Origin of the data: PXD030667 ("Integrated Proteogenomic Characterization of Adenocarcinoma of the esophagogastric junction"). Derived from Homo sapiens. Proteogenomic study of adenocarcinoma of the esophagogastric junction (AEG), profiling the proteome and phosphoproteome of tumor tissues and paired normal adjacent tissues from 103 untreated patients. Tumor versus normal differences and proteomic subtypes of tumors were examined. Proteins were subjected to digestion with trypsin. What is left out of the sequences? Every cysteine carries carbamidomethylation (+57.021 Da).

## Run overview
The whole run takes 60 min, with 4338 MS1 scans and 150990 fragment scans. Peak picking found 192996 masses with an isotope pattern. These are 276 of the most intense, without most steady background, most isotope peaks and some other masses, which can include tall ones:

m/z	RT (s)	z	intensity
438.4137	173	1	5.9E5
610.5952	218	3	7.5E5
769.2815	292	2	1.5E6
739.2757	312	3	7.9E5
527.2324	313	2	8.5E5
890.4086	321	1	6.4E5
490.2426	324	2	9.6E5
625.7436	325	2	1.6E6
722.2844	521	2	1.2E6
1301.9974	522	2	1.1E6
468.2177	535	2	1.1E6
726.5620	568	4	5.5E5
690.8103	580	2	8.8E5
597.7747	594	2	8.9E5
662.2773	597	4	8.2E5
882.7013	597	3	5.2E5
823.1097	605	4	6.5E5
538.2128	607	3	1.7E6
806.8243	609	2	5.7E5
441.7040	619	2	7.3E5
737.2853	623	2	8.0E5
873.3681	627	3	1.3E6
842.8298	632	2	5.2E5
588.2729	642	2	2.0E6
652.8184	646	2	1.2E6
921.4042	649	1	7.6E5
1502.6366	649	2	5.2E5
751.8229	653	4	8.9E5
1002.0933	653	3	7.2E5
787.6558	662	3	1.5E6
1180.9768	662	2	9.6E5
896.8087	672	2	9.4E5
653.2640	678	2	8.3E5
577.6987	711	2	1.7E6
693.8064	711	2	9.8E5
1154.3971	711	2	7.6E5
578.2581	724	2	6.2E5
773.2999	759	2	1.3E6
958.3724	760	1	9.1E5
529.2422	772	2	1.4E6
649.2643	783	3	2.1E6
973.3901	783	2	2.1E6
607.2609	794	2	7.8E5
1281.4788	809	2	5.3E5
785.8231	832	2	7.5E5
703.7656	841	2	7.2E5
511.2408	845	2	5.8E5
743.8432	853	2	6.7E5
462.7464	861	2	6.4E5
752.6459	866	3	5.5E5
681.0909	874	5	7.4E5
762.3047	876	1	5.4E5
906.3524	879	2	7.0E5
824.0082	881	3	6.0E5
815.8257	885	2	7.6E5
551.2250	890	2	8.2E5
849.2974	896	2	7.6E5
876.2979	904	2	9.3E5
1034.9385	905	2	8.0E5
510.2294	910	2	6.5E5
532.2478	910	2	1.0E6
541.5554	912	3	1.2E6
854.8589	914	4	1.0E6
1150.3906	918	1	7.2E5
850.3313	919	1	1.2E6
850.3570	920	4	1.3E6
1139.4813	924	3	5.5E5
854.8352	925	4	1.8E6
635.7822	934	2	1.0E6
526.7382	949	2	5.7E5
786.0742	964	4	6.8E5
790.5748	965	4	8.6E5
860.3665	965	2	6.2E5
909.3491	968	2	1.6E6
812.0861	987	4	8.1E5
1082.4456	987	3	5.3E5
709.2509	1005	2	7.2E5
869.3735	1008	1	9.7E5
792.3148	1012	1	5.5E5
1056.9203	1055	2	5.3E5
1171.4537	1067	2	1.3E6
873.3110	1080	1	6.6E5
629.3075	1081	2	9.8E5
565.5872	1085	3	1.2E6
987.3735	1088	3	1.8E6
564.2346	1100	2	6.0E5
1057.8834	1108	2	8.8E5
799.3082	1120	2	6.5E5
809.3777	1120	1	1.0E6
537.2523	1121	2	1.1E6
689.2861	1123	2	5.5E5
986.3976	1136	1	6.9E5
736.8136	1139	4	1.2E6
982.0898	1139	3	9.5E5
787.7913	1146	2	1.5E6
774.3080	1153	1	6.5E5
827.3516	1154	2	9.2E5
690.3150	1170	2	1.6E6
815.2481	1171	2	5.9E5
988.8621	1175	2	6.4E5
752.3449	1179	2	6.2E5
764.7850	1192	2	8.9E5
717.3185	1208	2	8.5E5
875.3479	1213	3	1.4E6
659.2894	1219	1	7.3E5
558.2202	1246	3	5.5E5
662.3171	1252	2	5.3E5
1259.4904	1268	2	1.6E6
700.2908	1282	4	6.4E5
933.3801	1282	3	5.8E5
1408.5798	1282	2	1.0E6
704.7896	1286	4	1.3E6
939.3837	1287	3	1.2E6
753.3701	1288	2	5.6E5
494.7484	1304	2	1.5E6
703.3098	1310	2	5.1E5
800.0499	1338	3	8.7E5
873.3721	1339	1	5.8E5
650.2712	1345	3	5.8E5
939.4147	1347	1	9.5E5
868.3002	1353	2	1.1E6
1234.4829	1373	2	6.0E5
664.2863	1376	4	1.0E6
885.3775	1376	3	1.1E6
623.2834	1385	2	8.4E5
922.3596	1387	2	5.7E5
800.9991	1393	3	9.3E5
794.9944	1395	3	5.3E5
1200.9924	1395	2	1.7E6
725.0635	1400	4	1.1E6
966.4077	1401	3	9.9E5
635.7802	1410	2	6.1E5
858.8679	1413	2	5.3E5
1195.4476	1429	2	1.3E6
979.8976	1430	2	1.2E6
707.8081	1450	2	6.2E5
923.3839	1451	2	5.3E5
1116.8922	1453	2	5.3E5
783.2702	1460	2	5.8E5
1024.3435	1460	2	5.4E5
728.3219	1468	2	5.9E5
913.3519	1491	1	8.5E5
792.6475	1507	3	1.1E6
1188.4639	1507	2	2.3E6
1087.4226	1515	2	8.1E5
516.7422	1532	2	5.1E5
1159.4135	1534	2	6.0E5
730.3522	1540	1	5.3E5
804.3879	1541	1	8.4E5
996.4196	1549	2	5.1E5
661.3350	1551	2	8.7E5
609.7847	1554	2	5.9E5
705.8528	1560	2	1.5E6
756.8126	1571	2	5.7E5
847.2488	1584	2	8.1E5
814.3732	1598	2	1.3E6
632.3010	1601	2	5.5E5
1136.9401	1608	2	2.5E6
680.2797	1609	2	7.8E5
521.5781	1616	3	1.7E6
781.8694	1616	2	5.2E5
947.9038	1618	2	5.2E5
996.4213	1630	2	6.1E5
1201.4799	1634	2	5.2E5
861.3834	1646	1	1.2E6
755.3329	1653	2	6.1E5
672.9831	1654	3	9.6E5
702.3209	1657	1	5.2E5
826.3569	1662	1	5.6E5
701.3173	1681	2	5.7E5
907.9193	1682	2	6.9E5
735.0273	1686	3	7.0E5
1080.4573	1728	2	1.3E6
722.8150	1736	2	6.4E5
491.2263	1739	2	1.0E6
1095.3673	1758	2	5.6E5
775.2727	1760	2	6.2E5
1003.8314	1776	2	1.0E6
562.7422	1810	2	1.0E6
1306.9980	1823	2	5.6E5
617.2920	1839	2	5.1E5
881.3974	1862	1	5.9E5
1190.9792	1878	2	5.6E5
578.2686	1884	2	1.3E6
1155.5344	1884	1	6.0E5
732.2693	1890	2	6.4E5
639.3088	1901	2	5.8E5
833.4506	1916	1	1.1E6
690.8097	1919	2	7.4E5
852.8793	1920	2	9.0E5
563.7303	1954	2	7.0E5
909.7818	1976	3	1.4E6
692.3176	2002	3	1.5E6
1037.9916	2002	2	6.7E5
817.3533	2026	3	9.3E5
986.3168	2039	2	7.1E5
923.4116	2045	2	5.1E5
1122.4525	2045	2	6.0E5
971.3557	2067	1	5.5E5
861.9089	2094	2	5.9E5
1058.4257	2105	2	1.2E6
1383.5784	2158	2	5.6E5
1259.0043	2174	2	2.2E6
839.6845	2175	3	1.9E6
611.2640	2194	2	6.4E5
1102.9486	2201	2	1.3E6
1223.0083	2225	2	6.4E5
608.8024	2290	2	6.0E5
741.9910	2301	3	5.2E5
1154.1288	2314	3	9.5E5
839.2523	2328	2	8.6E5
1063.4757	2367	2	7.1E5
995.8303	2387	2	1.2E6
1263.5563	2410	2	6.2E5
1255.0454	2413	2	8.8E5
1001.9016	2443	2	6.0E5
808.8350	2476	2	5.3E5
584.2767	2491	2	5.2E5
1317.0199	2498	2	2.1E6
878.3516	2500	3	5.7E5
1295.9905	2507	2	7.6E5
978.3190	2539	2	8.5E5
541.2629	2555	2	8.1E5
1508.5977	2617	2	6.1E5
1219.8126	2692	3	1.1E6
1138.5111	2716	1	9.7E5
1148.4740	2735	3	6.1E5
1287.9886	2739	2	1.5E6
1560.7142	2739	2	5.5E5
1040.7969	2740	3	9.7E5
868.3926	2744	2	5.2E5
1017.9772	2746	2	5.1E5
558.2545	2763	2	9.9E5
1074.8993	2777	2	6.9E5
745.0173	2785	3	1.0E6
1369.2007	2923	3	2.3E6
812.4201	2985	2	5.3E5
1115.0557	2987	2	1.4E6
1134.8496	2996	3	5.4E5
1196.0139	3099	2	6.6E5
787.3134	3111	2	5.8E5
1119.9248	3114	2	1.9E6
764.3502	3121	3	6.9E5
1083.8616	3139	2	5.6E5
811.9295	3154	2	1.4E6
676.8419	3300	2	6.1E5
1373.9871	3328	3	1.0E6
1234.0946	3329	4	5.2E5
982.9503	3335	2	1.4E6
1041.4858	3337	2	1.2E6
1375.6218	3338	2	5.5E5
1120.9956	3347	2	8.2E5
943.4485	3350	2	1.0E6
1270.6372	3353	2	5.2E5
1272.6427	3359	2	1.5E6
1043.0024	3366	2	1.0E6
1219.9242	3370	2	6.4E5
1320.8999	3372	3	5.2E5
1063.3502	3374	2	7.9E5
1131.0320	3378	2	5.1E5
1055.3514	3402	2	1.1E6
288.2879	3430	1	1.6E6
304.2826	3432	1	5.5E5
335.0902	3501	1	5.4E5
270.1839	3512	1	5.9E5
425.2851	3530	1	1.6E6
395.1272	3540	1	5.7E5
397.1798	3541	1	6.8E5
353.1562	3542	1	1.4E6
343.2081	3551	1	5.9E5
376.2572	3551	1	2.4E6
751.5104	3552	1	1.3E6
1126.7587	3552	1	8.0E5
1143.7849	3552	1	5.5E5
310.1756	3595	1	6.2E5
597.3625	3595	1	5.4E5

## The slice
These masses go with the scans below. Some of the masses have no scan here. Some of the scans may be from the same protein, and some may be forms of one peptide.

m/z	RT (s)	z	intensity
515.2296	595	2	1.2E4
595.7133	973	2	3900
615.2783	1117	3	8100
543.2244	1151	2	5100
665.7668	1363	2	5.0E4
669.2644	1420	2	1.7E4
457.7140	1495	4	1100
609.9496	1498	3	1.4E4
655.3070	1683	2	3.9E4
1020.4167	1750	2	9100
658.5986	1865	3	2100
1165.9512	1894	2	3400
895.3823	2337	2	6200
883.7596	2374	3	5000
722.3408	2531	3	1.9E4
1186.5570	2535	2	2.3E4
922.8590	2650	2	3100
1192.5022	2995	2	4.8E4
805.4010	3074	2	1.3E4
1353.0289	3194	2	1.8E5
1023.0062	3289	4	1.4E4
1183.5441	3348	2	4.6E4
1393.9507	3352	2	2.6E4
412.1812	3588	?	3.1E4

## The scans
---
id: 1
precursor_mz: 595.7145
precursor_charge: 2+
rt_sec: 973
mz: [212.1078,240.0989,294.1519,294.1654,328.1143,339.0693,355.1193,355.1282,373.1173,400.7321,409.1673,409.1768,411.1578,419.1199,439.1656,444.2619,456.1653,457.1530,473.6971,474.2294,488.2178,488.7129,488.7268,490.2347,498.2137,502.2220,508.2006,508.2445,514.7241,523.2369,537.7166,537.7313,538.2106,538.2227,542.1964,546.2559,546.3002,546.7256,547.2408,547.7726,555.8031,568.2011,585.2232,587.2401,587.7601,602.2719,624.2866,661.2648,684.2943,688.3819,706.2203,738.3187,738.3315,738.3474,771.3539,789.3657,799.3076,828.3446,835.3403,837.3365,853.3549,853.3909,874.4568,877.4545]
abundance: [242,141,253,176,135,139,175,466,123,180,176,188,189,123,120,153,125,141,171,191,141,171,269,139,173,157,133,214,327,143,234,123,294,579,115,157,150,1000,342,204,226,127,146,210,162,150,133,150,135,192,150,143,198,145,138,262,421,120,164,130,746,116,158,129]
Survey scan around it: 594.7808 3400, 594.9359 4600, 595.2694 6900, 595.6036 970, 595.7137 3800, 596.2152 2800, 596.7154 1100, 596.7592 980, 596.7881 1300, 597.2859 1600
Peak identities: 240.0989: b(2)-H3PO4; 294.1519: y(2); 355.1282: b(3)-H3PO4; 409.1768: y(3); 456.1653: b(4)-H3PO4; 490.2347: y(4)-H2O; 508.2445: y(4); 546.7256: precursor-H3PO4 2+; 585.2232: b(5)-H3PO4; 684.2943: b(6)-H3PO4; 738.3315: y(6); 789.3657: y(7)-CH4SO; 799.3076: b(7)-H3PO4; 835.3403: y(7)-H2O; 853.3549: y(7)
First choice: (+42.01)-S(+79.97)QDTEVDM(+15.99)K (99%)
Protein: Amino acid transporter heavy chain SLC3A2 (SLC3A2, P08195)

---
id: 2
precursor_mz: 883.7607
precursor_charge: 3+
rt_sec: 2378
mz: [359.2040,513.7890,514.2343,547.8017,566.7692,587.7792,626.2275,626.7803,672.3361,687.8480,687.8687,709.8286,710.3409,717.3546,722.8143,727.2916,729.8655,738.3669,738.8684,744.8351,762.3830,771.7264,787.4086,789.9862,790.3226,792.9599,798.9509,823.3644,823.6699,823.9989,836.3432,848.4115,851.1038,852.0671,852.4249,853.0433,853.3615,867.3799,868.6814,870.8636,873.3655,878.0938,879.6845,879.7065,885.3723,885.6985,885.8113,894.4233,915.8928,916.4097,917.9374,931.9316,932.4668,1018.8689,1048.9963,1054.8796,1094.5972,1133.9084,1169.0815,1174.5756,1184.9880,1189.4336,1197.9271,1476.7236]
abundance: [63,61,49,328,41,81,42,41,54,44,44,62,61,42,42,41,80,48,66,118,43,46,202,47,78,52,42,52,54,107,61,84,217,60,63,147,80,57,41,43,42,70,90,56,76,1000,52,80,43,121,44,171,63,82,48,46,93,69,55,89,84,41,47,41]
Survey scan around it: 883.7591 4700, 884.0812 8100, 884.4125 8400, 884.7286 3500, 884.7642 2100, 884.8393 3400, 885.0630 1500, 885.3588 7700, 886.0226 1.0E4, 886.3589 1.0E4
Peak identities: 359.2040: y(3); 547.8017: y(10) 2+; 672.3361: y(6)-H2O; 762.3830: b(7); 787.4086: y(7); 851.1038: precursor-H3PO4 3+; 878.0938: precursor-NH3 3+; 931.9316: b(17) 2+; 1094.5972: y(10); 1169.0815: y(21) 2+
First choice: PSQLQAHT(+79.97)PASQQTPPLPPYASPR (25%) or PSQLQAHTPASQQT(+79.97)PPLPPYASPR (25%) or other (50%)
These differ only in where the modification sits.
Protein: Paired amphipathic helix protein Sin3a (SIN3A, Q96ST3), if the peptide is right

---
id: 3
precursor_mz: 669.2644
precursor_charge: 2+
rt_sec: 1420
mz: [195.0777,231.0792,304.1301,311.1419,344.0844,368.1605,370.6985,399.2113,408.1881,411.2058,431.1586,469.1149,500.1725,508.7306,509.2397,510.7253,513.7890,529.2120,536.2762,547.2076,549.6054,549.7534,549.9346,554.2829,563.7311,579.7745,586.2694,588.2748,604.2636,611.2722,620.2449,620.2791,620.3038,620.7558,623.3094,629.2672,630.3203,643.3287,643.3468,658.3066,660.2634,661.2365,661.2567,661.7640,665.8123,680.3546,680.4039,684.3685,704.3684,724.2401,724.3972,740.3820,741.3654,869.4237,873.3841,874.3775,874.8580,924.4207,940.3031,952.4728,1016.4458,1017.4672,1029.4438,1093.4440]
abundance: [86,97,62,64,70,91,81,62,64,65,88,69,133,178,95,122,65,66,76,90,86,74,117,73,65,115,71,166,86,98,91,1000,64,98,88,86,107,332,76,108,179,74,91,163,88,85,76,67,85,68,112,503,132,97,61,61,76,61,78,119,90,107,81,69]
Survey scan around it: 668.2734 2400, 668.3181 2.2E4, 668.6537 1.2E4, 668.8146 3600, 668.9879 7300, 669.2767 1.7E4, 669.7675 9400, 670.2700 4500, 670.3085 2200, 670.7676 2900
Peak identities: 370.6985: y(6) 2+; 399.2113: y(3); 431.1586: int. PGM(+15.99)E; 469.1149: b(4); 500.1725: b(5)-H3PO4; 508.7306: y(8) 2+; 620.2791: precursor-H3PO4 2+; 643.3287: y(5); 660.2634: precursor-H2O 2+; 740.3820: y(6); 869.4237: y(7); 1016.4458: y(8)
First choice: S(+79.97)PGM(+15.99)EPPFSHR (99%)
Protein: Telomerase protein component 1 (TEP1, Q99973)

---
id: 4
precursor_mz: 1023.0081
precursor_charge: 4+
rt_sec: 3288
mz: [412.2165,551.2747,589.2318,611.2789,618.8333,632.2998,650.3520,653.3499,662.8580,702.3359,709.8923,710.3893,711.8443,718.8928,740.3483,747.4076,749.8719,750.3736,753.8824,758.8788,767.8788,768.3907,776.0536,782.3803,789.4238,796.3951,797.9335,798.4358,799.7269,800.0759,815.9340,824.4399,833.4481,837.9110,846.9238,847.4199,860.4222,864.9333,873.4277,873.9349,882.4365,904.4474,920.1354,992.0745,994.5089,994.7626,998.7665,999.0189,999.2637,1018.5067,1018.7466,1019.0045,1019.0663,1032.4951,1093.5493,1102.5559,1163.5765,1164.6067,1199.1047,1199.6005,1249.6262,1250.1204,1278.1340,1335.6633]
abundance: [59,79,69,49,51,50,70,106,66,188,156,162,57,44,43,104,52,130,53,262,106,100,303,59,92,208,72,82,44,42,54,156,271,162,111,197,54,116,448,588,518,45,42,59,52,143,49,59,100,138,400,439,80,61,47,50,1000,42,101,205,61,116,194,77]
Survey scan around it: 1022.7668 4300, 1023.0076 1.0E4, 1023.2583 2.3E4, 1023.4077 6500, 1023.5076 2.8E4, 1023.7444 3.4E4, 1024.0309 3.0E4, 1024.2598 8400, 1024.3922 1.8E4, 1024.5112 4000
Peak identities: 589.2318: b(5); 611.2789: b(11) 2+; 618.8333: b(12)-H3PO4 2+; 702.3359: b(13)-H2O 2+; 718.8928: b(14)-H3PO4 2+; 747.4076: b(15)-H3PO4 2+; 758.8788: b(14)-H2O 2+; 767.8788: b(14) 2+; 776.0536: y(20) 3+; 796.3951: b(15) 2+; 797.9335: b(16)-H3PO4 2+; 798.4358: b(16)-H3PO4 2+ isotope; 799.7269: y(21) 3+; 833.4481: b(17)-H3PO4 2+; 837.9110: b(16)-H2O 2+; 846.9238: b(16) 2+; 847.4199: b(16) 2+ isotope; 873.4277: b(17)-H2O 2+; 873.9349: b(17)-NH3 2+; 882.4365: b(17) 2+; 1018.5067: precursor-H2O 4+; 1018.7466: precursor-NH3 4+; 1019.0045: precursor-NH3 4+ isotope; 1163.5765: y(20) 2+; 1199.1047: y(21) 2+; 1199.6005: y(21) 2+ isotope; 1249.6262: y(22) 2+; 1250.1204: y(22) 2+ isotope; 1278.1340: y(23) 2+
First choice: S(+79.97)PPVQPHTPVTISLGTAPSLQNNQPVEFNHAINYVNK (45%) or SPPVQPHT(+79.97)PVTISLGTAPSLQNNQPVEFNHAINYVNK (10%) or other (45%)
These differ only in where the modification sits.
Protein: Paired amphipathic helix protein Sin3a (SIN3A, Q96ST3), if the peptide is right

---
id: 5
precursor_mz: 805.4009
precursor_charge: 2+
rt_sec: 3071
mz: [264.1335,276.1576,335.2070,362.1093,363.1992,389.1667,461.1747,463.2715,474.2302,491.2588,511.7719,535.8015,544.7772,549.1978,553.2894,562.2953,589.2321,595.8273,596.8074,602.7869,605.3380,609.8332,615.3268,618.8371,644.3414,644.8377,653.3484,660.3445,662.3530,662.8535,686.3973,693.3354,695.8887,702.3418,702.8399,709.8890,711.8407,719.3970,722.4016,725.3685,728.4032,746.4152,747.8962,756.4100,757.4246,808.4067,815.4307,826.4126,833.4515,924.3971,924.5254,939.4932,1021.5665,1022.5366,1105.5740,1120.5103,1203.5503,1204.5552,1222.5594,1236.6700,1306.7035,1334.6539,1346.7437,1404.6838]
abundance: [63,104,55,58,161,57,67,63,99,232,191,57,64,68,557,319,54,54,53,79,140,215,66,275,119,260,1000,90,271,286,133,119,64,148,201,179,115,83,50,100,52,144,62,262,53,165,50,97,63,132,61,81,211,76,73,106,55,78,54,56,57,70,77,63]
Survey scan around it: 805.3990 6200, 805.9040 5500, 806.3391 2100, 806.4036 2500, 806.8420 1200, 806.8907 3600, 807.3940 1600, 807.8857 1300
Peak identities: 264.1335: b(3)-H3PO4; 276.1576: y(3); 362.1093: b(3); 363.1992: b(4)-H3PO4; 461.1747: b(4); 491.2588: b(5)-H3PO4; 511.7719: b(10)-H3PO4 2+; 562.2953: b(11)-H3PO4 2+; 589.2321: b(5); 618.8371: b(12)-H3PO4 2+; 660.3445: int. PVQPHT; 662.3530: b(13)-H3PO4 2+; 662.8535: b(13)-H3PO4 2+ isotope; 686.3973: y(7); 702.3418: b(13)-H2O 2+; 702.8399: b(13)-NH3 2+; 725.3685: b(7)-H3PO4; 756.4100: precursor-H3PO4 2+; 826.4126: b(8)-H3PO4; 924.3971: b(8); 924.5254: y(9); 1021.5665: y(10); 1022.5366: b(10)-H3PO4; 1120.5103: b(10); 1203.5503: b(11)-H2O; 1204.5552: b(11)-NH3; 1236.6700: b(12)-H3PO4; 1334.6539: b(12); 1404.6838: b(13)-NH3
First choice: S(+79.97)PPVQPHTPVTISLG (99%)
Protein: Paired amphipathic helix protein Sin3a (SIN3A, Q96ST3)

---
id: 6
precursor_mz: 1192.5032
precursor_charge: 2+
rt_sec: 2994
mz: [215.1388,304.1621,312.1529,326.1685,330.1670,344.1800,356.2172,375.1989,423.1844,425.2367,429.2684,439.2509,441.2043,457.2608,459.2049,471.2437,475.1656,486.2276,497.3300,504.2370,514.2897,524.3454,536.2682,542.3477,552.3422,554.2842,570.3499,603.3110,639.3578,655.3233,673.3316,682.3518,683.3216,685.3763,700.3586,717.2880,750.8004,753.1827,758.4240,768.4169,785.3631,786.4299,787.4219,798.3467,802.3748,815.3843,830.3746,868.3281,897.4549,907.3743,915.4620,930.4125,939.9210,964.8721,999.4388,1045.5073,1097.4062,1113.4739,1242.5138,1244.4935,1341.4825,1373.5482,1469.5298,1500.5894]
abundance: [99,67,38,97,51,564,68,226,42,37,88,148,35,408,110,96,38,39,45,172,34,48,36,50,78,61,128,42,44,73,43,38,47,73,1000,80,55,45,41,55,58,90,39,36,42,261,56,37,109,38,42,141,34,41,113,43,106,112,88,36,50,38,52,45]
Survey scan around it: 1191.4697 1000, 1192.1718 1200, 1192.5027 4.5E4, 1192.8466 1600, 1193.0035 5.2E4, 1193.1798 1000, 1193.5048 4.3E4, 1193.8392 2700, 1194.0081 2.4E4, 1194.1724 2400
Peak identities: 215.1388: b(2); 304.1621: y(2); 312.1529: int. DPV; 326.1685: b(3)-H2O; 330.1670: int. LDT; 344.1800: b(3); 356.2172: int. IEL; 375.1989: y(3); 429.2684: a(4); 439.2509: b(4)-H2O; 457.2608: b(4); 459.2049: int. LDTE; 471.2437: int. ELLD; 475.1656: int. DTEE; 486.2276: y(4)-H2O; 504.2370: y(4); 552.3422: b(5)-H2O; 570.3499: b(5); 603.3110: y(5); 682.3518: y(6)-H2O; 685.3763: b(6); 700.3586: y(6); 750.8004: y(13)-H3PO4 2+; 758.4240: a(7); 768.4169: b(7)-H2O; 786.4299: b(7); 815.3843: y(7); 897.4549: b(8)-H2O; 915.4620: b(8); 930.4125: y(8); 999.4388: y(9)-H3PO4; 1097.4062: y(9); 1113.4739: y(10)-H3PO4; 1242.5138: y(11)-H3PO4; 1469.5298: y(12); 1500.5894: y(13)-H3PO4
First choice: TIELLDTEEENS(+79.97)DDPVEAER (99%)
Protein: Paired amphipathic helix protein Sin3a (SIN3A, Q96ST3)

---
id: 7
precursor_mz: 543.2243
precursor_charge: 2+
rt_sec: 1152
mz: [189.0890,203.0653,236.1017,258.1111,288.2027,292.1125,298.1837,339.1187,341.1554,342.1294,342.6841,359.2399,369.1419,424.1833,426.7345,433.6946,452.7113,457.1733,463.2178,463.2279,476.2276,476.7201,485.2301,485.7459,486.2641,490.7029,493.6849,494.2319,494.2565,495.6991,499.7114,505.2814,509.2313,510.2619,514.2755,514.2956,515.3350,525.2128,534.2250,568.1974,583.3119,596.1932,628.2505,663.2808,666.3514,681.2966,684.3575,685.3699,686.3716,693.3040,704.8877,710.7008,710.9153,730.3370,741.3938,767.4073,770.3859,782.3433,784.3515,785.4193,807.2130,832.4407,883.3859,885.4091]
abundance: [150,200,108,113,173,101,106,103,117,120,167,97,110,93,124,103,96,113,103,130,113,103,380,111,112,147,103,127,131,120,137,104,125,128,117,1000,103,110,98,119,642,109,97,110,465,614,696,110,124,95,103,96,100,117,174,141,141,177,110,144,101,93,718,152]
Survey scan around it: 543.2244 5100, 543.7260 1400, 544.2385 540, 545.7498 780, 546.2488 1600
Peak identities: 203.0653: b(2); 288.2027: y(2); 341.1554: y(5) 2+; 342.6841: y(6)-H3PO4 2+; 490.7029: y(8)-H2O 2+; 494.2319: precursor-H3PO4 2+; 499.7114: y(8) 2+; 514.2956: y(4); 534.2250: precursor-H2O 2+; 583.3119: y(5)-H3PO4; 663.2808: y(5)-H2O; 681.2966: y(5); 684.3575: y(6)-H3PO4; 782.3433: y(6); 785.4193: y(7)-H3PO4; 883.3859: y(7)
First choice: SDTTS(+79.97)PELR (99%)
Protein: Paired amphipathic helix protein Sin3a (SIN3A, Q96ST3)

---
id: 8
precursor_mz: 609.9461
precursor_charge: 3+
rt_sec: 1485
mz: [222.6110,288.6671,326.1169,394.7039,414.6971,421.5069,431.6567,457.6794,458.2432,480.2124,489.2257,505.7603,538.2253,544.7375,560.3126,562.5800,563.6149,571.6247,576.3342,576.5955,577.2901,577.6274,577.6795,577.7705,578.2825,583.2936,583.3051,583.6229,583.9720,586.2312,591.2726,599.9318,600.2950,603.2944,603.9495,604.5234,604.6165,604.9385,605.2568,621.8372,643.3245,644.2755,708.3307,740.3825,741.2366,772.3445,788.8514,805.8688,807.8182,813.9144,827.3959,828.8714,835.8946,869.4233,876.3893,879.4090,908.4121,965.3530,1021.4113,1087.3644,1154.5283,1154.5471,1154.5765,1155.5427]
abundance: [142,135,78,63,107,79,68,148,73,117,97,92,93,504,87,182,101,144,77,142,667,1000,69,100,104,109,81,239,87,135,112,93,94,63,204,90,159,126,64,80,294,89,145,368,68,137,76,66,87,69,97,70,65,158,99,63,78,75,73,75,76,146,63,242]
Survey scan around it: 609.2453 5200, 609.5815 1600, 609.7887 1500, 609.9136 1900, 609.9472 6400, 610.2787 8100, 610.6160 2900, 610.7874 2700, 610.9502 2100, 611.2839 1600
Compared with scan 3, this peptide measures about 490.30 Da heavier. The peaks in common include scan 3's y(5), y(6) and y(7).
Peak identities: 288.6671: b(5)-H3PO4 2+; 414.6971: b(7) 2+; 480.2124: b(8) 2+; 544.7375: b(9) 2+; 576.3342: b(5)-H3PO4; 577.2901: precursor-H3PO4 3+; 577.6274: precursor-H3PO4 3+ isotope; 577.7705: y(10) 2+; 603.9495: precursor-H2O 3+; 643.3245: y(5); 740.3825: y(6); 869.4233: y(7); 1154.5471: y(10)
First choice: RPPRS(+79.97)PGMEPPFSHR (90%)
Protein: Telomerase protein component 1 (TEP1, Q99973)

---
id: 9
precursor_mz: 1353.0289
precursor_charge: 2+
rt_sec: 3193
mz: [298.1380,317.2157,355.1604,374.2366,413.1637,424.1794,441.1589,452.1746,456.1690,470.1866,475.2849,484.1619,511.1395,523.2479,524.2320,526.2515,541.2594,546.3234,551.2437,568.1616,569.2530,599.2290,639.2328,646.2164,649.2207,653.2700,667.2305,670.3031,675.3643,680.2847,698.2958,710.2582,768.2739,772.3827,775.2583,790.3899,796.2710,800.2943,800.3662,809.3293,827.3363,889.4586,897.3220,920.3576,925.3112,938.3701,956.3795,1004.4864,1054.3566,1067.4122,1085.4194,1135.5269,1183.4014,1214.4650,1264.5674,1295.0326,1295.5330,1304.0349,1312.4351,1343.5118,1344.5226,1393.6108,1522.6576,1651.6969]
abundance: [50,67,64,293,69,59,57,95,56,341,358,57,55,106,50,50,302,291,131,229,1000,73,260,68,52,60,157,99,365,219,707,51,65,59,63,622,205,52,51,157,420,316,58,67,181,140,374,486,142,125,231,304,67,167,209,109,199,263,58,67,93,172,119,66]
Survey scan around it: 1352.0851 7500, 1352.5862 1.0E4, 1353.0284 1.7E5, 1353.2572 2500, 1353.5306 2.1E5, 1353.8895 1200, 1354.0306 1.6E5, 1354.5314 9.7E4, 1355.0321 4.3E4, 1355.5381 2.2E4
Peak identities: 317.2157: y(3); 355.1604: b(4)-H3PO4; 374.2366: y(4); 470.1866: b(5)-H3PO4; 475.2849: y(5); 511.1395: int. DLS(+79.97)D; 546.3234: y(6); 568.1616: b(5); 569.2530: b(6)-H3PO4; 639.2328: a(6); 649.2207: b(6)-H2O; 667.2305: b(6); 675.3643: y(7); 698.2958: b(7)-H3PO4; 768.2739: a(7); 772.3827: y(8)-H2O; 790.3899: y(8); 796.2710: b(7); 827.3363: b(8)-H3PO4; 889.4586: y(9); 897.3220: a(8); 925.3112: b(8); 956.3795: b(9)-H3PO4; 1004.4864: y(10); 1054.3566: b(9); 1085.4194: b(10)-H3PO4; 1135.5269: y(11); 1183.4014: b(10); 1214.4650: b(11)-H3PO4; 1264.5674: y(12); 1304.0349: precursor-H3PO4 2+; 1312.4351: b(11); 1343.5118: b(12)-H3PO4; 1344.5226: precursor-NH3 2+; 1393.6108: y(13); 1522.6576: y(14); 1651.6969: y(15)
First choice: GDLS(+79.97)DVEEEEEEEMDVDEATGAVK (99%)
Protein: Paired amphipathic helix protein Sin3a (SIN3A, Q96ST3)

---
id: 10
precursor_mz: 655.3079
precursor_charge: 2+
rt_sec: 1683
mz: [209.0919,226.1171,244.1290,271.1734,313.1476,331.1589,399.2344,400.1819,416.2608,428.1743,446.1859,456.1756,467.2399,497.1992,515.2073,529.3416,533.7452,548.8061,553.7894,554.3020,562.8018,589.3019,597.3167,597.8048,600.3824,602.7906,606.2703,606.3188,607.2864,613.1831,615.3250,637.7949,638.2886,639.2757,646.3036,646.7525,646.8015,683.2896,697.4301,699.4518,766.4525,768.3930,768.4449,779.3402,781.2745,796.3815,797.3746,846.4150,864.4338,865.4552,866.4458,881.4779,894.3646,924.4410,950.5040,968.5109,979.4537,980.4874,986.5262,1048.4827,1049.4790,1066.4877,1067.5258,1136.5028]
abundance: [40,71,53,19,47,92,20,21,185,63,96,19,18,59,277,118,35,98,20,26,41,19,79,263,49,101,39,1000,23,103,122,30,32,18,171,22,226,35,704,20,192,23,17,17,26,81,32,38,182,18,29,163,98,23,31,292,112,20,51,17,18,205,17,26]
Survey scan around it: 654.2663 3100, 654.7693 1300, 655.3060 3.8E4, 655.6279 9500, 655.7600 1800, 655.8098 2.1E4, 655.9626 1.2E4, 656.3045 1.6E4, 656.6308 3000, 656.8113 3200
Peak identities: 226.1171: b(2)-H2O; 244.1290: b(2); 271.1734: y(2)-NH3; 313.1476: b(3)-H2O; 331.1589: b(3); 399.2344: y(3)-NH3; 416.2608: y(3); 428.1743: b(4)-H2O; 446.1859: b(4); 515.2073: b(5)-H3PO4; 529.3416: y(4); 533.7452: y(9) 2+; 548.8061: y(10)-H3PO4 2+; 597.8048: y(10) 2+; 600.3824: y(5); 606.3188: precursor-H3PO4 2+; 613.1831: b(5); 646.3036: precursor-H2O 2+; 646.8015: precursor-NH3 2+; 683.2896: b(7)-H3PO4; 697.4301: y(6); 766.4525: y(7)-H3PO4; 781.2745: b(7); 796.3815: b(8)-H3PO4; 846.4150: y(7)-H2O; 864.4338: y(7); 881.4779: y(8)-H3PO4; 894.3646: b(8); 924.4410: b(9)-H3PO4; 968.5109: y(9)-H3PO4; 979.4537: y(8); 1048.4827: y(9)-H2O; 1049.4790: y(9)-NH3; 1066.4877: y(9)
First choice: DKSDS(+79.97)PAIQLR (99%)
Protein: Paired amphipathic helix protein Sin3a (SIN3A, Q96ST3)

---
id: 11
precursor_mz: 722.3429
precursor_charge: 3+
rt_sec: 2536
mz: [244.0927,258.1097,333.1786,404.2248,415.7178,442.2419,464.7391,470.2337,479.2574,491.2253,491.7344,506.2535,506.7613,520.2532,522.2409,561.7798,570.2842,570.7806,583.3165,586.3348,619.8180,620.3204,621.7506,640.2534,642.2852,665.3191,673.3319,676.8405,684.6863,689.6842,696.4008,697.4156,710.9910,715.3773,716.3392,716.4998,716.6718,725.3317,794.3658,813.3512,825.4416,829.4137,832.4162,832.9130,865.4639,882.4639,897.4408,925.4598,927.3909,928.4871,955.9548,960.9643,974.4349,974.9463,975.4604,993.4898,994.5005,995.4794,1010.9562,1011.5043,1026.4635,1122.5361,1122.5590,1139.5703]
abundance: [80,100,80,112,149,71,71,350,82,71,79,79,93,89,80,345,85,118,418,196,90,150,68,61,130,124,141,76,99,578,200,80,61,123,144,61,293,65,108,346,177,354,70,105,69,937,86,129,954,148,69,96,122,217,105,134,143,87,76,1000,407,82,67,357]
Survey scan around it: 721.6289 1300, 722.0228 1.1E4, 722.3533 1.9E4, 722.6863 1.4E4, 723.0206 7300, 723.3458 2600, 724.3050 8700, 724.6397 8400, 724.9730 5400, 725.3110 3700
Peak identities: 244.0927: int. EN; 333.1786: y(3); 404.2248: b(3); 470.2337: y(4); 479.2574: int. ILHD; 506.2535: y(9) 2+; 570.2842: y(10) 2+; 570.7806: y(10) 2+ isotope; 583.3165: y(5); 586.3348: b(5)-H3PO4; 619.8180: y(11) 2+; 642.2852: b(10) 2+; 676.8405: y(12) 2+; 689.6842: precursor-H3PO4 3+; 696.4008: y(6); 715.3773: b(6)-H3PO4; 716.3392: precursor-H2O 3+; 716.6718: precursor-NH3 3+; 813.3512: b(6); 825.4416: y(7); 829.4137: b(7)-H3PO4; 832.4162: y(15)-H3PO4 2+; 832.9130: y(15)-H3PO4 2+ isotope; 882.4639: y(8); 925.4598: b(16)-H3PO4 2+; 927.3909: b(7); 928.4871: b(8)-H3PO4; 960.9643: b(17)-H3PO4 2+; 974.4349: b(16) 2+; 993.4898: y(9)-H2O; 994.5005: y(9)-H2O isotope; 1011.5043: y(9); 1026.4635: b(8); 1122.5361: y(10)-NH3; 1139.5703: y(10)
First choice: KQFS(+79.97)LENVQEGEILHDAK (99%)
Protein: NEDD4-binding protein 1 (N4BP1, O75113)

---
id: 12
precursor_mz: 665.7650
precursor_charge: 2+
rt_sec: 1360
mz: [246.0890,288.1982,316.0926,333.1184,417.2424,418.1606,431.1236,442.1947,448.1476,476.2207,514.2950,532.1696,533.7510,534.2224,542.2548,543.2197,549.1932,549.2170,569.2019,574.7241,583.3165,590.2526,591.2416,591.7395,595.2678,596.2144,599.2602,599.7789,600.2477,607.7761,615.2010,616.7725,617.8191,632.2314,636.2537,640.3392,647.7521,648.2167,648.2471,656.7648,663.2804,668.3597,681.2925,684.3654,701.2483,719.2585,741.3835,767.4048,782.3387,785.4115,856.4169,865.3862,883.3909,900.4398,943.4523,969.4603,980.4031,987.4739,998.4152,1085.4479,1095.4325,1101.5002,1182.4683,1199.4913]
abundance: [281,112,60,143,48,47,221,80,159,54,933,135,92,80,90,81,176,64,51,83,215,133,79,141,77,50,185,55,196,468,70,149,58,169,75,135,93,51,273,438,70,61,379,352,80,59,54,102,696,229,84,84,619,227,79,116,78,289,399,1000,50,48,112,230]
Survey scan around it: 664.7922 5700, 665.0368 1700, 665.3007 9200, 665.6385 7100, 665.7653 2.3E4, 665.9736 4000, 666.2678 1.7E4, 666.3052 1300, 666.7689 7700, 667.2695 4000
Compared with scan 7, this peptide measures about 245.08 Da heavier. The peaks in common include scan 7's y(2), y(4), y(5), y(6) and y(7). Shifted by that mass: scan 7's b(2) to 448.1476 (b(4) here).
Peak identities: 246.0890: b(2); 288.1982: y(2); 316.0926: b(3)-NH3; 333.1184: b(3); 417.2424: y(3); 431.1236: b(4)-NH3; 442.1947: y(7) 2+; 448.1476: b(4); 514.2950: y(4); 532.1696: b(5)-NH3; 534.2224: y(9)-H2O 2+; 543.2197: y(9) 2+; 549.1932: b(5); 583.3165: y(5)-H3PO4; 591.2416: y(10)-H2O 2+; 591.7395: y(10)-NH3 2+; 600.2477: y(10) 2+; 616.7725: precursor-H3PO4 2+; 632.2314: b(6)-H2O; 656.7648: precursor-H2O 2+; 663.2804: y(5)-H2O; 681.2925: y(5); 684.3654: y(6)-H3PO4; 719.2585: b(7)-H3PO4; 782.3387: y(6); 785.4115: y(7)-H3PO4; 865.3862: y(7)-H2O; 883.3909: y(7); 900.4398: y(8)-H3PO4; 980.4031: y(8)-H2O; 987.4739: y(9)-H3PO4; 998.4152: y(8); 1085.4479: y(9); 1101.5002: y(10)-H3PO4; 1182.4683: y(10)-NH3; 1199.4913: y(10)
First choice: MNSDTTS(+79.97)PELR (99%)
Protein: Paired amphipathic helix protein Sin3a (SIN3A, Q96ST3)

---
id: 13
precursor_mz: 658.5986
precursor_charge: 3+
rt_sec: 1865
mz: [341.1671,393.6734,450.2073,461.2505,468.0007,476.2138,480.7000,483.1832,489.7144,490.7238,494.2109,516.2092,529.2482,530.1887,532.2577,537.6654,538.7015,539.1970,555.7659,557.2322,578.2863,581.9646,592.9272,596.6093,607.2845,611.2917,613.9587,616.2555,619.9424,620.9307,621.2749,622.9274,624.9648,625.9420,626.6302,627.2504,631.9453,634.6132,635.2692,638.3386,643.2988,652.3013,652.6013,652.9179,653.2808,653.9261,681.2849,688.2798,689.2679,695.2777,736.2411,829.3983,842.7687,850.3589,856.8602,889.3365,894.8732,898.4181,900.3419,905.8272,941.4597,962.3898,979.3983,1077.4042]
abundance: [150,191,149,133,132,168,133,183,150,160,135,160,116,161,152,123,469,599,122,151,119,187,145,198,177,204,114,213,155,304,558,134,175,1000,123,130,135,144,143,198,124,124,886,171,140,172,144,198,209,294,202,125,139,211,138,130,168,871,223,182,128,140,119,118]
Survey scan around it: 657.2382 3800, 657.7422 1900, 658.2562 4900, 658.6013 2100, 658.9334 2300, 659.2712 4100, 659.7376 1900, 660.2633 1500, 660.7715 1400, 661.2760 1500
Peak identities: 489.7144: b(8)-H3PO4 2+; 529.2482: b(4); 530.1887: b(8)-NH3 2+; 538.7015: b(8) 2+; 625.9420: precursor-H3PO4 3+; 627.2504: b(5)-NH3; 652.6013: precursor-H2O 3+; 688.2798: y(5); 850.3589: b(7)-H3PO4; 898.4181: y(7)
First choice: EGWRDS(+79.97)HQPIMCSYK (90%)
Protein: Cytoplasmic phosphatidylinositol transfer protein 1 (PITPNC1, Q9UKF7)

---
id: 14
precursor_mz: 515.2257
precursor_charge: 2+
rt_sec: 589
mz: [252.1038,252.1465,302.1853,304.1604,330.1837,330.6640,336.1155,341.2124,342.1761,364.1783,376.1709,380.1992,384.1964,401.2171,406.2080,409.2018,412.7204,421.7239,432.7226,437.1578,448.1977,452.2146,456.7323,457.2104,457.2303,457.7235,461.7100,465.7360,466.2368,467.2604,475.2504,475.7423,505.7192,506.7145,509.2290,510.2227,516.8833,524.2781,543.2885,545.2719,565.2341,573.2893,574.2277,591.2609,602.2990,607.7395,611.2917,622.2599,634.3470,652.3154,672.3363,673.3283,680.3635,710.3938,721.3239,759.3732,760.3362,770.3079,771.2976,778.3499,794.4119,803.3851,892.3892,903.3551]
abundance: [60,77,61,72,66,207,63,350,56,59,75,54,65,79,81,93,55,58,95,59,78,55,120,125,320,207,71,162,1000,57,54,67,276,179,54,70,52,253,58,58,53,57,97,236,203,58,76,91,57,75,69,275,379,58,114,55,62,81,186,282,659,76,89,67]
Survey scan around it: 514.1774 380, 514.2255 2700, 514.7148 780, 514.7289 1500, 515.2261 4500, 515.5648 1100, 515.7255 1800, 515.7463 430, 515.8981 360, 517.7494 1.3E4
Peak identities: 336.1155: b(7)-H2O 2+; 341.2124: y(3); 448.1977: b(5)-NH3; 466.2368: precursor-H3PO4 2+; 467.2604: y(5)-H3PO4; 506.7145: precursor-NH3 2+; 524.2781: y(6)-H3PO4; 565.2341: y(5); 591.2609: b(7)-H3PO4; 622.2599: y(6); 680.3635: y(8)-H3PO4; 721.3239: y(7); 760.3362: y(8)-H2O; 778.3499: y(8); 794.4119: y(9)-H3PO4; 892.3892: y(9)
First choice: HNGVGGS(+79.97)PPK (99%)
Protein: Paired amphipathic helix protein Sin3a (SIN3A, Q96ST3)

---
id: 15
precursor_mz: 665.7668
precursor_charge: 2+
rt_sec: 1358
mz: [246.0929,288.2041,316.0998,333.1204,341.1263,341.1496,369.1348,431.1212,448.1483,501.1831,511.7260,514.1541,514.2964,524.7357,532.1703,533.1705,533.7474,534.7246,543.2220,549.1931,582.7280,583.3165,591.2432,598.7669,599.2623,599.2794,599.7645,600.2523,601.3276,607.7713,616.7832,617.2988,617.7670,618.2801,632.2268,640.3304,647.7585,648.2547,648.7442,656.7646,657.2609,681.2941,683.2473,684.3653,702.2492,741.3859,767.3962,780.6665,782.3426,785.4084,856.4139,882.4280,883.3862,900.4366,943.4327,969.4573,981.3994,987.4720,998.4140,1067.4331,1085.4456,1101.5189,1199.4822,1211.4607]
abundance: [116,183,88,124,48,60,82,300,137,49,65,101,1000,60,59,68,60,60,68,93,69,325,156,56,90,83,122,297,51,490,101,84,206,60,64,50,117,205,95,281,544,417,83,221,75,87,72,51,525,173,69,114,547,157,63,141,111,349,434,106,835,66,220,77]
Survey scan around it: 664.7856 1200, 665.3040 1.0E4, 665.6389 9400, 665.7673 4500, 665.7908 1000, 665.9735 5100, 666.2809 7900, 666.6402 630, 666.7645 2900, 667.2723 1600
The same precursor as scan 12 and at about the same time. Recurring here: scan 12's y(5), y(6), y(7), y(8), y(9), y(9) 2+, y(10) and y(10) 2+.
Peak identities: 246.0929: b(2); 288.2041: y(2); 316.0998: b(3)-NH3; 333.1204: b(3); 341.1496: y(5) 2+; 431.1212: b(4)-NH3; 448.1483: b(4); 514.2964: y(4); 532.1703: b(5)-NH3; 543.2220: y(9) 2+; 549.1931: b(5); 583.3165: y(5)-H3PO4; 591.2432: y(10)-H2O 2+; 600.2523: y(10) 2+; 616.7832: precursor-H3PO4 2+; 632.2268: b(6)-H2O; 656.7646: precursor-H2O 2+; 657.2609: precursor-NH3 2+; 681.2941: y(5); 684.3653: y(6)-H3PO4; 782.3426: y(6); 785.4084: y(7)-H3PO4; 883.3862: y(7); 900.4366: y(8)-H3PO4; 981.3994: y(8)-NH3; 987.4720: y(9)-H3PO4; 998.4140: y(8); 1067.4331: y(9)-H2O; 1085.4456: y(9); 1101.5189: y(10)-H3PO4; 1199.4822: y(10)
First choice: MNSDTTS(+79.97)PELR (99%)
Protein: Paired amphipathic helix protein Sin3a (SIN3A, Q96ST3)

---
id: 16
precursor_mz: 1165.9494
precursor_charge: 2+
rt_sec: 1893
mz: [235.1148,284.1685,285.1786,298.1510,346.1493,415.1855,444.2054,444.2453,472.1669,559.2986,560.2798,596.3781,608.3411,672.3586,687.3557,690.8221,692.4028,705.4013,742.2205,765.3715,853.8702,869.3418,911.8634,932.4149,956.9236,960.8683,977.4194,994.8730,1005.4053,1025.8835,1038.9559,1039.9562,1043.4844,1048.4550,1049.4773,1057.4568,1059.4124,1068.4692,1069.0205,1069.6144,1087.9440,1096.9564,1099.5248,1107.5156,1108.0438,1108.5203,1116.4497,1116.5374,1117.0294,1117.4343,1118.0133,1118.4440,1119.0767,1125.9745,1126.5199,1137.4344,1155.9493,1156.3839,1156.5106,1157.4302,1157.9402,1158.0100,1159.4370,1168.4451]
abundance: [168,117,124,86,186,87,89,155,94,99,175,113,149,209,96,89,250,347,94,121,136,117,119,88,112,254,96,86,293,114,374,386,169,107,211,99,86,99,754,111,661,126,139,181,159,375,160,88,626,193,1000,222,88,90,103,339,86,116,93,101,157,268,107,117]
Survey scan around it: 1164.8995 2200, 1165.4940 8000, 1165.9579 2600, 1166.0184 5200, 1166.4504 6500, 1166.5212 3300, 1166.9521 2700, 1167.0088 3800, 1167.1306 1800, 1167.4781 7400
Peak identities: 472.1669: b(5)-H2O; 692.4028: y(6); 911.8634: y(16)-H2O 2+; 1116.4497: precursor-H3PO4 2+
First choice: ESDASMDSDASMDS(+79.97)EPTPHLK isolated at M+1 (30%) or ESDASMDSDAS(+79.97)MDSEPTPHLK isolated at M+1 (10%) or ES(+79.97)DASMDSDASMDSEPTPHLK isolated at M+1 (5%) or ESDASMDS(+79.97)DASMDSEPTPHLK isolated at M+1 (5%) or other (50%)
These differ only in where the modification sits.
Protein: Telomerase protein component 1 (TEP1, Q99973), if the peptide is right

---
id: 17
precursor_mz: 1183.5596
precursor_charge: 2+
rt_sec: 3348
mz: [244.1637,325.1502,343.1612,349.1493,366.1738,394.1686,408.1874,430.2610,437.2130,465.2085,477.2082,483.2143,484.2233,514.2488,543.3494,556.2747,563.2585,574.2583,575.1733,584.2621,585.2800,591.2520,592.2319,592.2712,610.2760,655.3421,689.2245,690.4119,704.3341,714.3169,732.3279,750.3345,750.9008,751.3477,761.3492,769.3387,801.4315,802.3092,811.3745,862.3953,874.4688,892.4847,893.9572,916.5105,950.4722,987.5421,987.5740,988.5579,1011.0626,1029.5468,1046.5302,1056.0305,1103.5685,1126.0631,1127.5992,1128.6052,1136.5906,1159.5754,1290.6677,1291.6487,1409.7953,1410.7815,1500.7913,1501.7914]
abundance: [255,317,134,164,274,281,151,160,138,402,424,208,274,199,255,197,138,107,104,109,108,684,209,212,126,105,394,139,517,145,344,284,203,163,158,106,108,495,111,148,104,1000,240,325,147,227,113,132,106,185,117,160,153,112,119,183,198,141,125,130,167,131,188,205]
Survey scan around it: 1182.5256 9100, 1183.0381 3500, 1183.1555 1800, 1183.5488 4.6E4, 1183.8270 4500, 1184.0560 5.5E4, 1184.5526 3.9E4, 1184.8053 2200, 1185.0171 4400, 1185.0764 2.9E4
Peak identities: 244.1637: y(2); 325.1502: b(4)-H2O; 343.1612: b(4); 430.2610: y(4); 483.2143: b(6)-H3PO4; 543.3494: y(5); 690.4119: y(6); 750.9008: y(14) 2+; 801.4315: y(15) 2+; 916.5105: y(8); 987.5421: y(9); 1290.6677: y(12); 1500.7913: y(14); 1501.7914: y(14) isotope
First choice: SAPSS(+79.97)APSTPLSTDAPEFLSVPK (40%) or S(+79.97)APSSAPSTPLSTDAPEFLSVPK (25%) or SAPSSAPS(+79.97)TPLSTDAPEFLSVPK (15%) or SAPSSAPST(+79.97)PLSTDAPEFLSVPK (10%)
These differ only in where the modification sits.
Protein: Cytoplasmic phosphatidylinositol transfer protein 1 (PITPNC1, Q9UKF7)

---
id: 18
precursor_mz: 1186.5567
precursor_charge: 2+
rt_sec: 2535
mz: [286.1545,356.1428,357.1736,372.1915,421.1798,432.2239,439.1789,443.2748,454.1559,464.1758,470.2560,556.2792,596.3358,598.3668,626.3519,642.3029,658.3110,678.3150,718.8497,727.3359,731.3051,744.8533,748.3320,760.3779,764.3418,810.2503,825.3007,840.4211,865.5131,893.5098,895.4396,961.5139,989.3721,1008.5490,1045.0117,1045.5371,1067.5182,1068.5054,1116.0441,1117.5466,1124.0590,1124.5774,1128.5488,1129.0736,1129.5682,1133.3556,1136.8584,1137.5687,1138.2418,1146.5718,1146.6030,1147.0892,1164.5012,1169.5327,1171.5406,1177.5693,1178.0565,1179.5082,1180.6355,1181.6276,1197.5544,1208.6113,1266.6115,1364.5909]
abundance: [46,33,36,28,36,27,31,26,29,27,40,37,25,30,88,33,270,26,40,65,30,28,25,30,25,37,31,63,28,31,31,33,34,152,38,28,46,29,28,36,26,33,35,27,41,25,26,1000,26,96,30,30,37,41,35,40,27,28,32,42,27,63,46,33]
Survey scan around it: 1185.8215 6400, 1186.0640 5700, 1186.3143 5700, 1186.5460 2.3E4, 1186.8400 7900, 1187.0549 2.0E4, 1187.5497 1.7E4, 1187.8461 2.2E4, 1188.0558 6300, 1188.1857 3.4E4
Peak identities: 286.1545: y(2)-NH3; 356.1428: int. EPE; 357.1736: b(4); 432.2239: y(3); 470.2560: b(5); 626.3519: b(6); 658.3110: y(5); 727.3359: y(6)-H3PO4; 731.3051: y(12)-H2O 2+; 825.3007: y(6); 840.4211: y(7)-H3PO4; 865.5131: a(9); 893.5098: b(9); 1008.5490: b(10); 1137.5687: precursor-H3PO4 2+; 1164.5012: y(9); 1177.5693: precursor-H2O 2+; 1178.0565: precursor-NH3 2+; 1208.6113: b(12); 1266.6115: y(11)-H3PO4; 1364.5909: y(11)
First choice: GEAVLRPGLDAEPELS(+79.97)PEEQR (99%)
Protein: Protein cholesin (CHLSN, Q9BRJ6)

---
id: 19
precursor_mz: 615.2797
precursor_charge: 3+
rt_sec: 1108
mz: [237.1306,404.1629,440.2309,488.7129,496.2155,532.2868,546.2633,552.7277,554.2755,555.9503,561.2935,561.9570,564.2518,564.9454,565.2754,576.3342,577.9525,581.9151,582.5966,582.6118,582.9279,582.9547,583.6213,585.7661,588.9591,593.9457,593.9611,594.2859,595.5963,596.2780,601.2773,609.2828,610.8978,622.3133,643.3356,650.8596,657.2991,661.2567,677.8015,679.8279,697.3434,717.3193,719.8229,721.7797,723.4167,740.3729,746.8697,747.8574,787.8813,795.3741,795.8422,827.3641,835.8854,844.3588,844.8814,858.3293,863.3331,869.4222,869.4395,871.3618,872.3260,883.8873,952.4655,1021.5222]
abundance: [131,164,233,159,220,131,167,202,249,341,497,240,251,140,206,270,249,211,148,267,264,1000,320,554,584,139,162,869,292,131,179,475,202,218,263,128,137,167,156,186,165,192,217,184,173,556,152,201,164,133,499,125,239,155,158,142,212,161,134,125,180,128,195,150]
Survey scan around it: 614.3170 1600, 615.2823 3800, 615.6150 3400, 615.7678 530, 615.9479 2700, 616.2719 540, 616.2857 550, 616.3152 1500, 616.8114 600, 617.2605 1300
Against scan 8, the neutral mass is about 16.00 Da heavier. The peaks in common include scan 8's y(5), y(6) and y(7). Shifted by that mass, divided by the ion's charge: that scan's b(9) 2+ to 552.7277, y(10) 2+ to 585.7661.
Peak identities: 237.1306: b(2)-NH3; 546.2633: y(4); 552.7277: b(9) 2+; 576.3342: b(5)-H3PO4; 582.6118: precursor-H3PO4 3+; 585.7661: y(10) 2+; 593.9457: precursor-CH4SO 3+; 609.2828: precursor-H2O 3+; 643.3356: y(5); 657.2991: b(5)-NH3; 740.3729: y(6); 746.8697: y(13)-H3PO4 2+; 795.3741: y(14)-H3PO4 2+; 795.8422: y(13) 2+; 844.3588: y(14) 2+; 869.4222: y(7)
First choice: RPPRS(+79.97)PGM(+15.99)EPPFSHR (90%)
Protein: Telomerase protein component 1 (TEP1, Q99973)

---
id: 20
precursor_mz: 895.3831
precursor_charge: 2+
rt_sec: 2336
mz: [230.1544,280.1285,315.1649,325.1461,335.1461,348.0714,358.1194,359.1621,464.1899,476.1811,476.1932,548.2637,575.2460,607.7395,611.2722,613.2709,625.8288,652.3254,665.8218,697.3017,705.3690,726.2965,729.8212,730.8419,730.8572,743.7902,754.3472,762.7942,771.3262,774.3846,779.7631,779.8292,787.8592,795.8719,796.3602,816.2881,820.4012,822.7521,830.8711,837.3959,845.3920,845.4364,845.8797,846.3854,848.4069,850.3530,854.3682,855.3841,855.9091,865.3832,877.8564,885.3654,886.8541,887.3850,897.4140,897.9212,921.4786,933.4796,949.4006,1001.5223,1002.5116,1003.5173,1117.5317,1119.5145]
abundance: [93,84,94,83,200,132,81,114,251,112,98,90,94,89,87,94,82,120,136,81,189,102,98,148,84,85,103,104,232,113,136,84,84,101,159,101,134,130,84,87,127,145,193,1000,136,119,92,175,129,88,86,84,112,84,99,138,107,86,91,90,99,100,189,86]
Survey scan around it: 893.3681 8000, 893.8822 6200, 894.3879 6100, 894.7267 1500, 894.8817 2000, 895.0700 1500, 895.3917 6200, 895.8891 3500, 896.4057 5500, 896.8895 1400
Peak identities: 335.1461: y(2); 464.1899: y(3); 476.1811: b(4); 575.2460: b(5); 665.8218: y(11)-H3PO4 2+; 705.3690: y(5); 795.8719: y(13)-H3PO4 2+; 820.4012: y(6); 846.3854: precursor-H3PO4 2+; 886.8541: precursor-NH3 2+; 933.4796: y(7); 1002.5116: y(8)-H3PO4; 1003.5173: y(8)-H3PO4 isotope; 1117.5317: y(9)-H3PO4
First choice: TMENVDS(+79.97)LDKLECR (99%)
Protein: Paired amphipathic helix protein Sin3a (SIN3A, Q96ST3)

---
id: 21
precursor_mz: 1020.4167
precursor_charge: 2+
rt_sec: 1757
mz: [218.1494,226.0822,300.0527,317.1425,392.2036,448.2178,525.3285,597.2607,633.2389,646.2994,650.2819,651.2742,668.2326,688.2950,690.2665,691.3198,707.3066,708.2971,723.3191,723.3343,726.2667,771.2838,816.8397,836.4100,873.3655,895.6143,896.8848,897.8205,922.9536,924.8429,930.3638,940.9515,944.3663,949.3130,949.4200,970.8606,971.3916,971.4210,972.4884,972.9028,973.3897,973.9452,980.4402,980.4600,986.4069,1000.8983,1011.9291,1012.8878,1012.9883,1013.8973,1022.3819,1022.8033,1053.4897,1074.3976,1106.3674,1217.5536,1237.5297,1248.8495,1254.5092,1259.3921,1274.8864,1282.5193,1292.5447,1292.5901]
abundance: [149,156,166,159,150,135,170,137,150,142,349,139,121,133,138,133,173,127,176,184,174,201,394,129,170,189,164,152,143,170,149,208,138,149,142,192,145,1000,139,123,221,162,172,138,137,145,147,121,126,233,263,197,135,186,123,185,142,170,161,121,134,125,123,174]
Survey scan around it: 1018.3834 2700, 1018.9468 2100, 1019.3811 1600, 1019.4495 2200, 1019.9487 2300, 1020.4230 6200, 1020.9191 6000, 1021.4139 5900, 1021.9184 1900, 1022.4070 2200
Peak identities: 218.1494: y(2); 633.2389: b(5)-NH3; 650.2819: b(5); 690.2665: b(6)-NH3; 707.3066: b(6); 723.3343: y(6); 816.8397: y(14) 2+; 836.4100: y(7); 930.3638: y(16)-NH3 2+; 971.4210: precursor-H3PO4 2+; 1292.5901: y(12)-H3PO4
First choice: YEDNKGS(+79.97)NDTIFDNEAK (65%) or YEDNKGSNDT(+79.97)IFDNEAK (25%)
These differ only in where the modification sits.
Protein: Cytoplasmic phosphatidylinositol transfer protein 1 (PITPNC1, Q9UKF7)

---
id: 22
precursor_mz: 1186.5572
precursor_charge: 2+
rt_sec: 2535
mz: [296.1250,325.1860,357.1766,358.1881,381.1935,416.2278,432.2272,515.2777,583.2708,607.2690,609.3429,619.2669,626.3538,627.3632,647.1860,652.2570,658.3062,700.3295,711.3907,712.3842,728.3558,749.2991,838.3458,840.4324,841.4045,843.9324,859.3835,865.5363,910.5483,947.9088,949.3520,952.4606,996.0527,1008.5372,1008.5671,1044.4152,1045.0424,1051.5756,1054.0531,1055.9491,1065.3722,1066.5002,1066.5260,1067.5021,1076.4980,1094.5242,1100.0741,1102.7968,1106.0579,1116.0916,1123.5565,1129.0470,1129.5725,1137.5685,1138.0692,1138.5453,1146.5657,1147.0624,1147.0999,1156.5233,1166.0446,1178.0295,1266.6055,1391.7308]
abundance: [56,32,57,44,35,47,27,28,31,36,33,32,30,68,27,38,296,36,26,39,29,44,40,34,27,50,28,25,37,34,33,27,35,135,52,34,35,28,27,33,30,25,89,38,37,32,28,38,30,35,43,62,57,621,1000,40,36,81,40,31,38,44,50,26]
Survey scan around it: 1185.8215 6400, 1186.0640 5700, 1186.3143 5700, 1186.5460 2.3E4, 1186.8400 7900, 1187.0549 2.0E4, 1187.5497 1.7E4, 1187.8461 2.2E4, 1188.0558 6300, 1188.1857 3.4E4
The same precursor as scan 18 and at about the same time. The peaks in common include scan 18's b(4), b(6), b(10), y(3) and y(5).
Peak identities: 357.1766: b(4); 432.2272: y(3); 583.2708: int. PGLDAE; 609.3429: b(6)-NH3; 626.3538: b(6); 658.3062: y(5); 840.4324: y(7)-H3PO4; 1008.5372: b(10); 1066.5260: y(9)-H3PO4; 1137.5685: precursor-H3PO4 2+; 1138.0692: precursor-H3PO4 2+ isotope; 1178.0295: precursor-NH3 2+; 1266.6055: y(11)-H3PO4
First choice: GEAVLRPGLDAEPELS(+79.97)PEEQR (90%)
Protein: Protein cholesin (CHLSN, Q9BRJ6)

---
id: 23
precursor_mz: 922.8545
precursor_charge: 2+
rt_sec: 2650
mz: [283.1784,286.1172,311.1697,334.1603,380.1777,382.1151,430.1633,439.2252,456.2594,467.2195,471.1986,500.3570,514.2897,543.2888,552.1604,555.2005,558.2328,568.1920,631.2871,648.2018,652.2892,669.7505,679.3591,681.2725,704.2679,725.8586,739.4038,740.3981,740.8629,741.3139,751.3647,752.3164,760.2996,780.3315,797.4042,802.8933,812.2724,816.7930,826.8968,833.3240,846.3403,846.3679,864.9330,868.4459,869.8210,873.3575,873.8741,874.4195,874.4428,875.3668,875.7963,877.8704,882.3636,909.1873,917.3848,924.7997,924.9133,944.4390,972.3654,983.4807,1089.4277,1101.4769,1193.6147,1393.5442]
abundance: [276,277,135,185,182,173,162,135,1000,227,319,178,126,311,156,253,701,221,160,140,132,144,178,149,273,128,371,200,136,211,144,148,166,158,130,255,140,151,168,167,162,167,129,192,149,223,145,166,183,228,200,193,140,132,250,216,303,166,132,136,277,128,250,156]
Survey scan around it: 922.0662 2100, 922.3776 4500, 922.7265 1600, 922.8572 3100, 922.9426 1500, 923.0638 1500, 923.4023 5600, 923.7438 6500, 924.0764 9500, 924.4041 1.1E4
Peak identities: 846.3679: y(7); 873.8741: precursor-H3PO4 2+; 917.3848: y(8); 1089.4277: y(10)
First choice: S(+79.97)CSLDLGDAGCYGYAR (45%) or SCS(+79.97)LDLGDAGCYGYAR (15%) or other (40%)
These differ only in where the modification sits.
Protein: Leucine-rich repeat and fibronectin type-III domain-containing protein 4 (LRFN4, Q6PJG9), if the peptide is right

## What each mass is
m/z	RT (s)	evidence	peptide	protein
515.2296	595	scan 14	HNGVGGS(+79.97)PPK	SIN3A
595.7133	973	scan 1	(+42.01)-S(+79.97)QDTEVDM(+15.99)K	SLC3A2
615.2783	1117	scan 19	RPPRS(+79.97)PGM(+15.99)EPPFSHR	TEP1
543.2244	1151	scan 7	SDTTS(+79.97)PELR	SIN3A
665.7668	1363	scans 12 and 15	MNSDTTS(+79.97)PELR	SIN3A
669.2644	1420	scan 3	S(+79.97)PGM(+15.99)EPPFSHR	TEP1
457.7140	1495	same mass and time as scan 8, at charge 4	RPPRS(+79.97)PGMEPPFSHR	TEP1
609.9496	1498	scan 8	RPPRS(+79.97)PGMEPPFSHR	TEP1
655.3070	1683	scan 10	DKSDS(+79.97)PAIQLR	SIN3A
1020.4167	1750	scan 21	YEDNKGS(+79.97)NDTIFDNEAK (site uncertain)	PITPNC1
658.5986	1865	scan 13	EGWRDS(+79.97)HQPIMCSYK	PITPNC1
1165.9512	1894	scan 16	ESDASMDSDASMDS(+79.97)EPTPHLK isolated at M+1 (only a guess)	TEP1, if the peptide is right
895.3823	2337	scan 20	TMENVDS(+79.97)LDKLECR	SIN3A
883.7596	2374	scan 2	PSQLQAHT(+79.97)PASQQTPPLPPYASPR (only a guess)	SIN3A, if the peptide is right
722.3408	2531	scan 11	KQFS(+79.97)LENVQEGEILHDAK	N4BP1
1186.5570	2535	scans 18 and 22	GEAVLRPGLDAEPELS(+79.97)PEEQR	CHLSN
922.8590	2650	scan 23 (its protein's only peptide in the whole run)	S(+79.97)CSLDLGDAGCYGYAR (only a guess)	LRFN4, if the peptide is right (rests on one peptide)
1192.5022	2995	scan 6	TIELLDTEEENS(+79.97)DDPVEAER	SIN3A
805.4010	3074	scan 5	S(+79.97)PPVQPHTPVTISLG	SIN3A
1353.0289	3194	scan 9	GDLS(+79.97)DVEEEEEEEMDVDEATGAVK	SIN3A
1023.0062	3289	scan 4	S(+79.97)PPVQPHTPVTISLGTAPSLQNNQPVEFNHAINYVNK (only a guess)	SIN3A, if the peptide is right
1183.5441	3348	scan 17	SAPSS(+79.97)APSTPLSTDAPEFLSVPK (site uncertain)	PITPNC1
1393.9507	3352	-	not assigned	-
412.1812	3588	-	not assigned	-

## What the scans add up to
- Scans 3, 8 and 19: 2 peptides of Telomerase protein component 1 (TEP1, Q99973). These scans cover residues 393-407 of its 2627 residues. Scan 16 may belong here too.
- Scans 5, 6, 7, 9, 10, 12, 14, 15 and 20: 8 peptides of Paired amphipathic helix protein Sin3a (SIN3A, Q96ST3). These scans cover residues 277-291, 829-852, 854-863, 936-946, 1078-1097, 1106-1116 and 1155-1168 of its 1273 residues. Scans 2 and 4 may belong here too.
- Scans 13, 17 and 21: 3 peptides of Cytoplasmic phosphatidylinositol transfer protein 1 (PITPNC1, Q9UKF7). These scans cover residues 113-129, 171-185 and 270-292 of its 332 residues.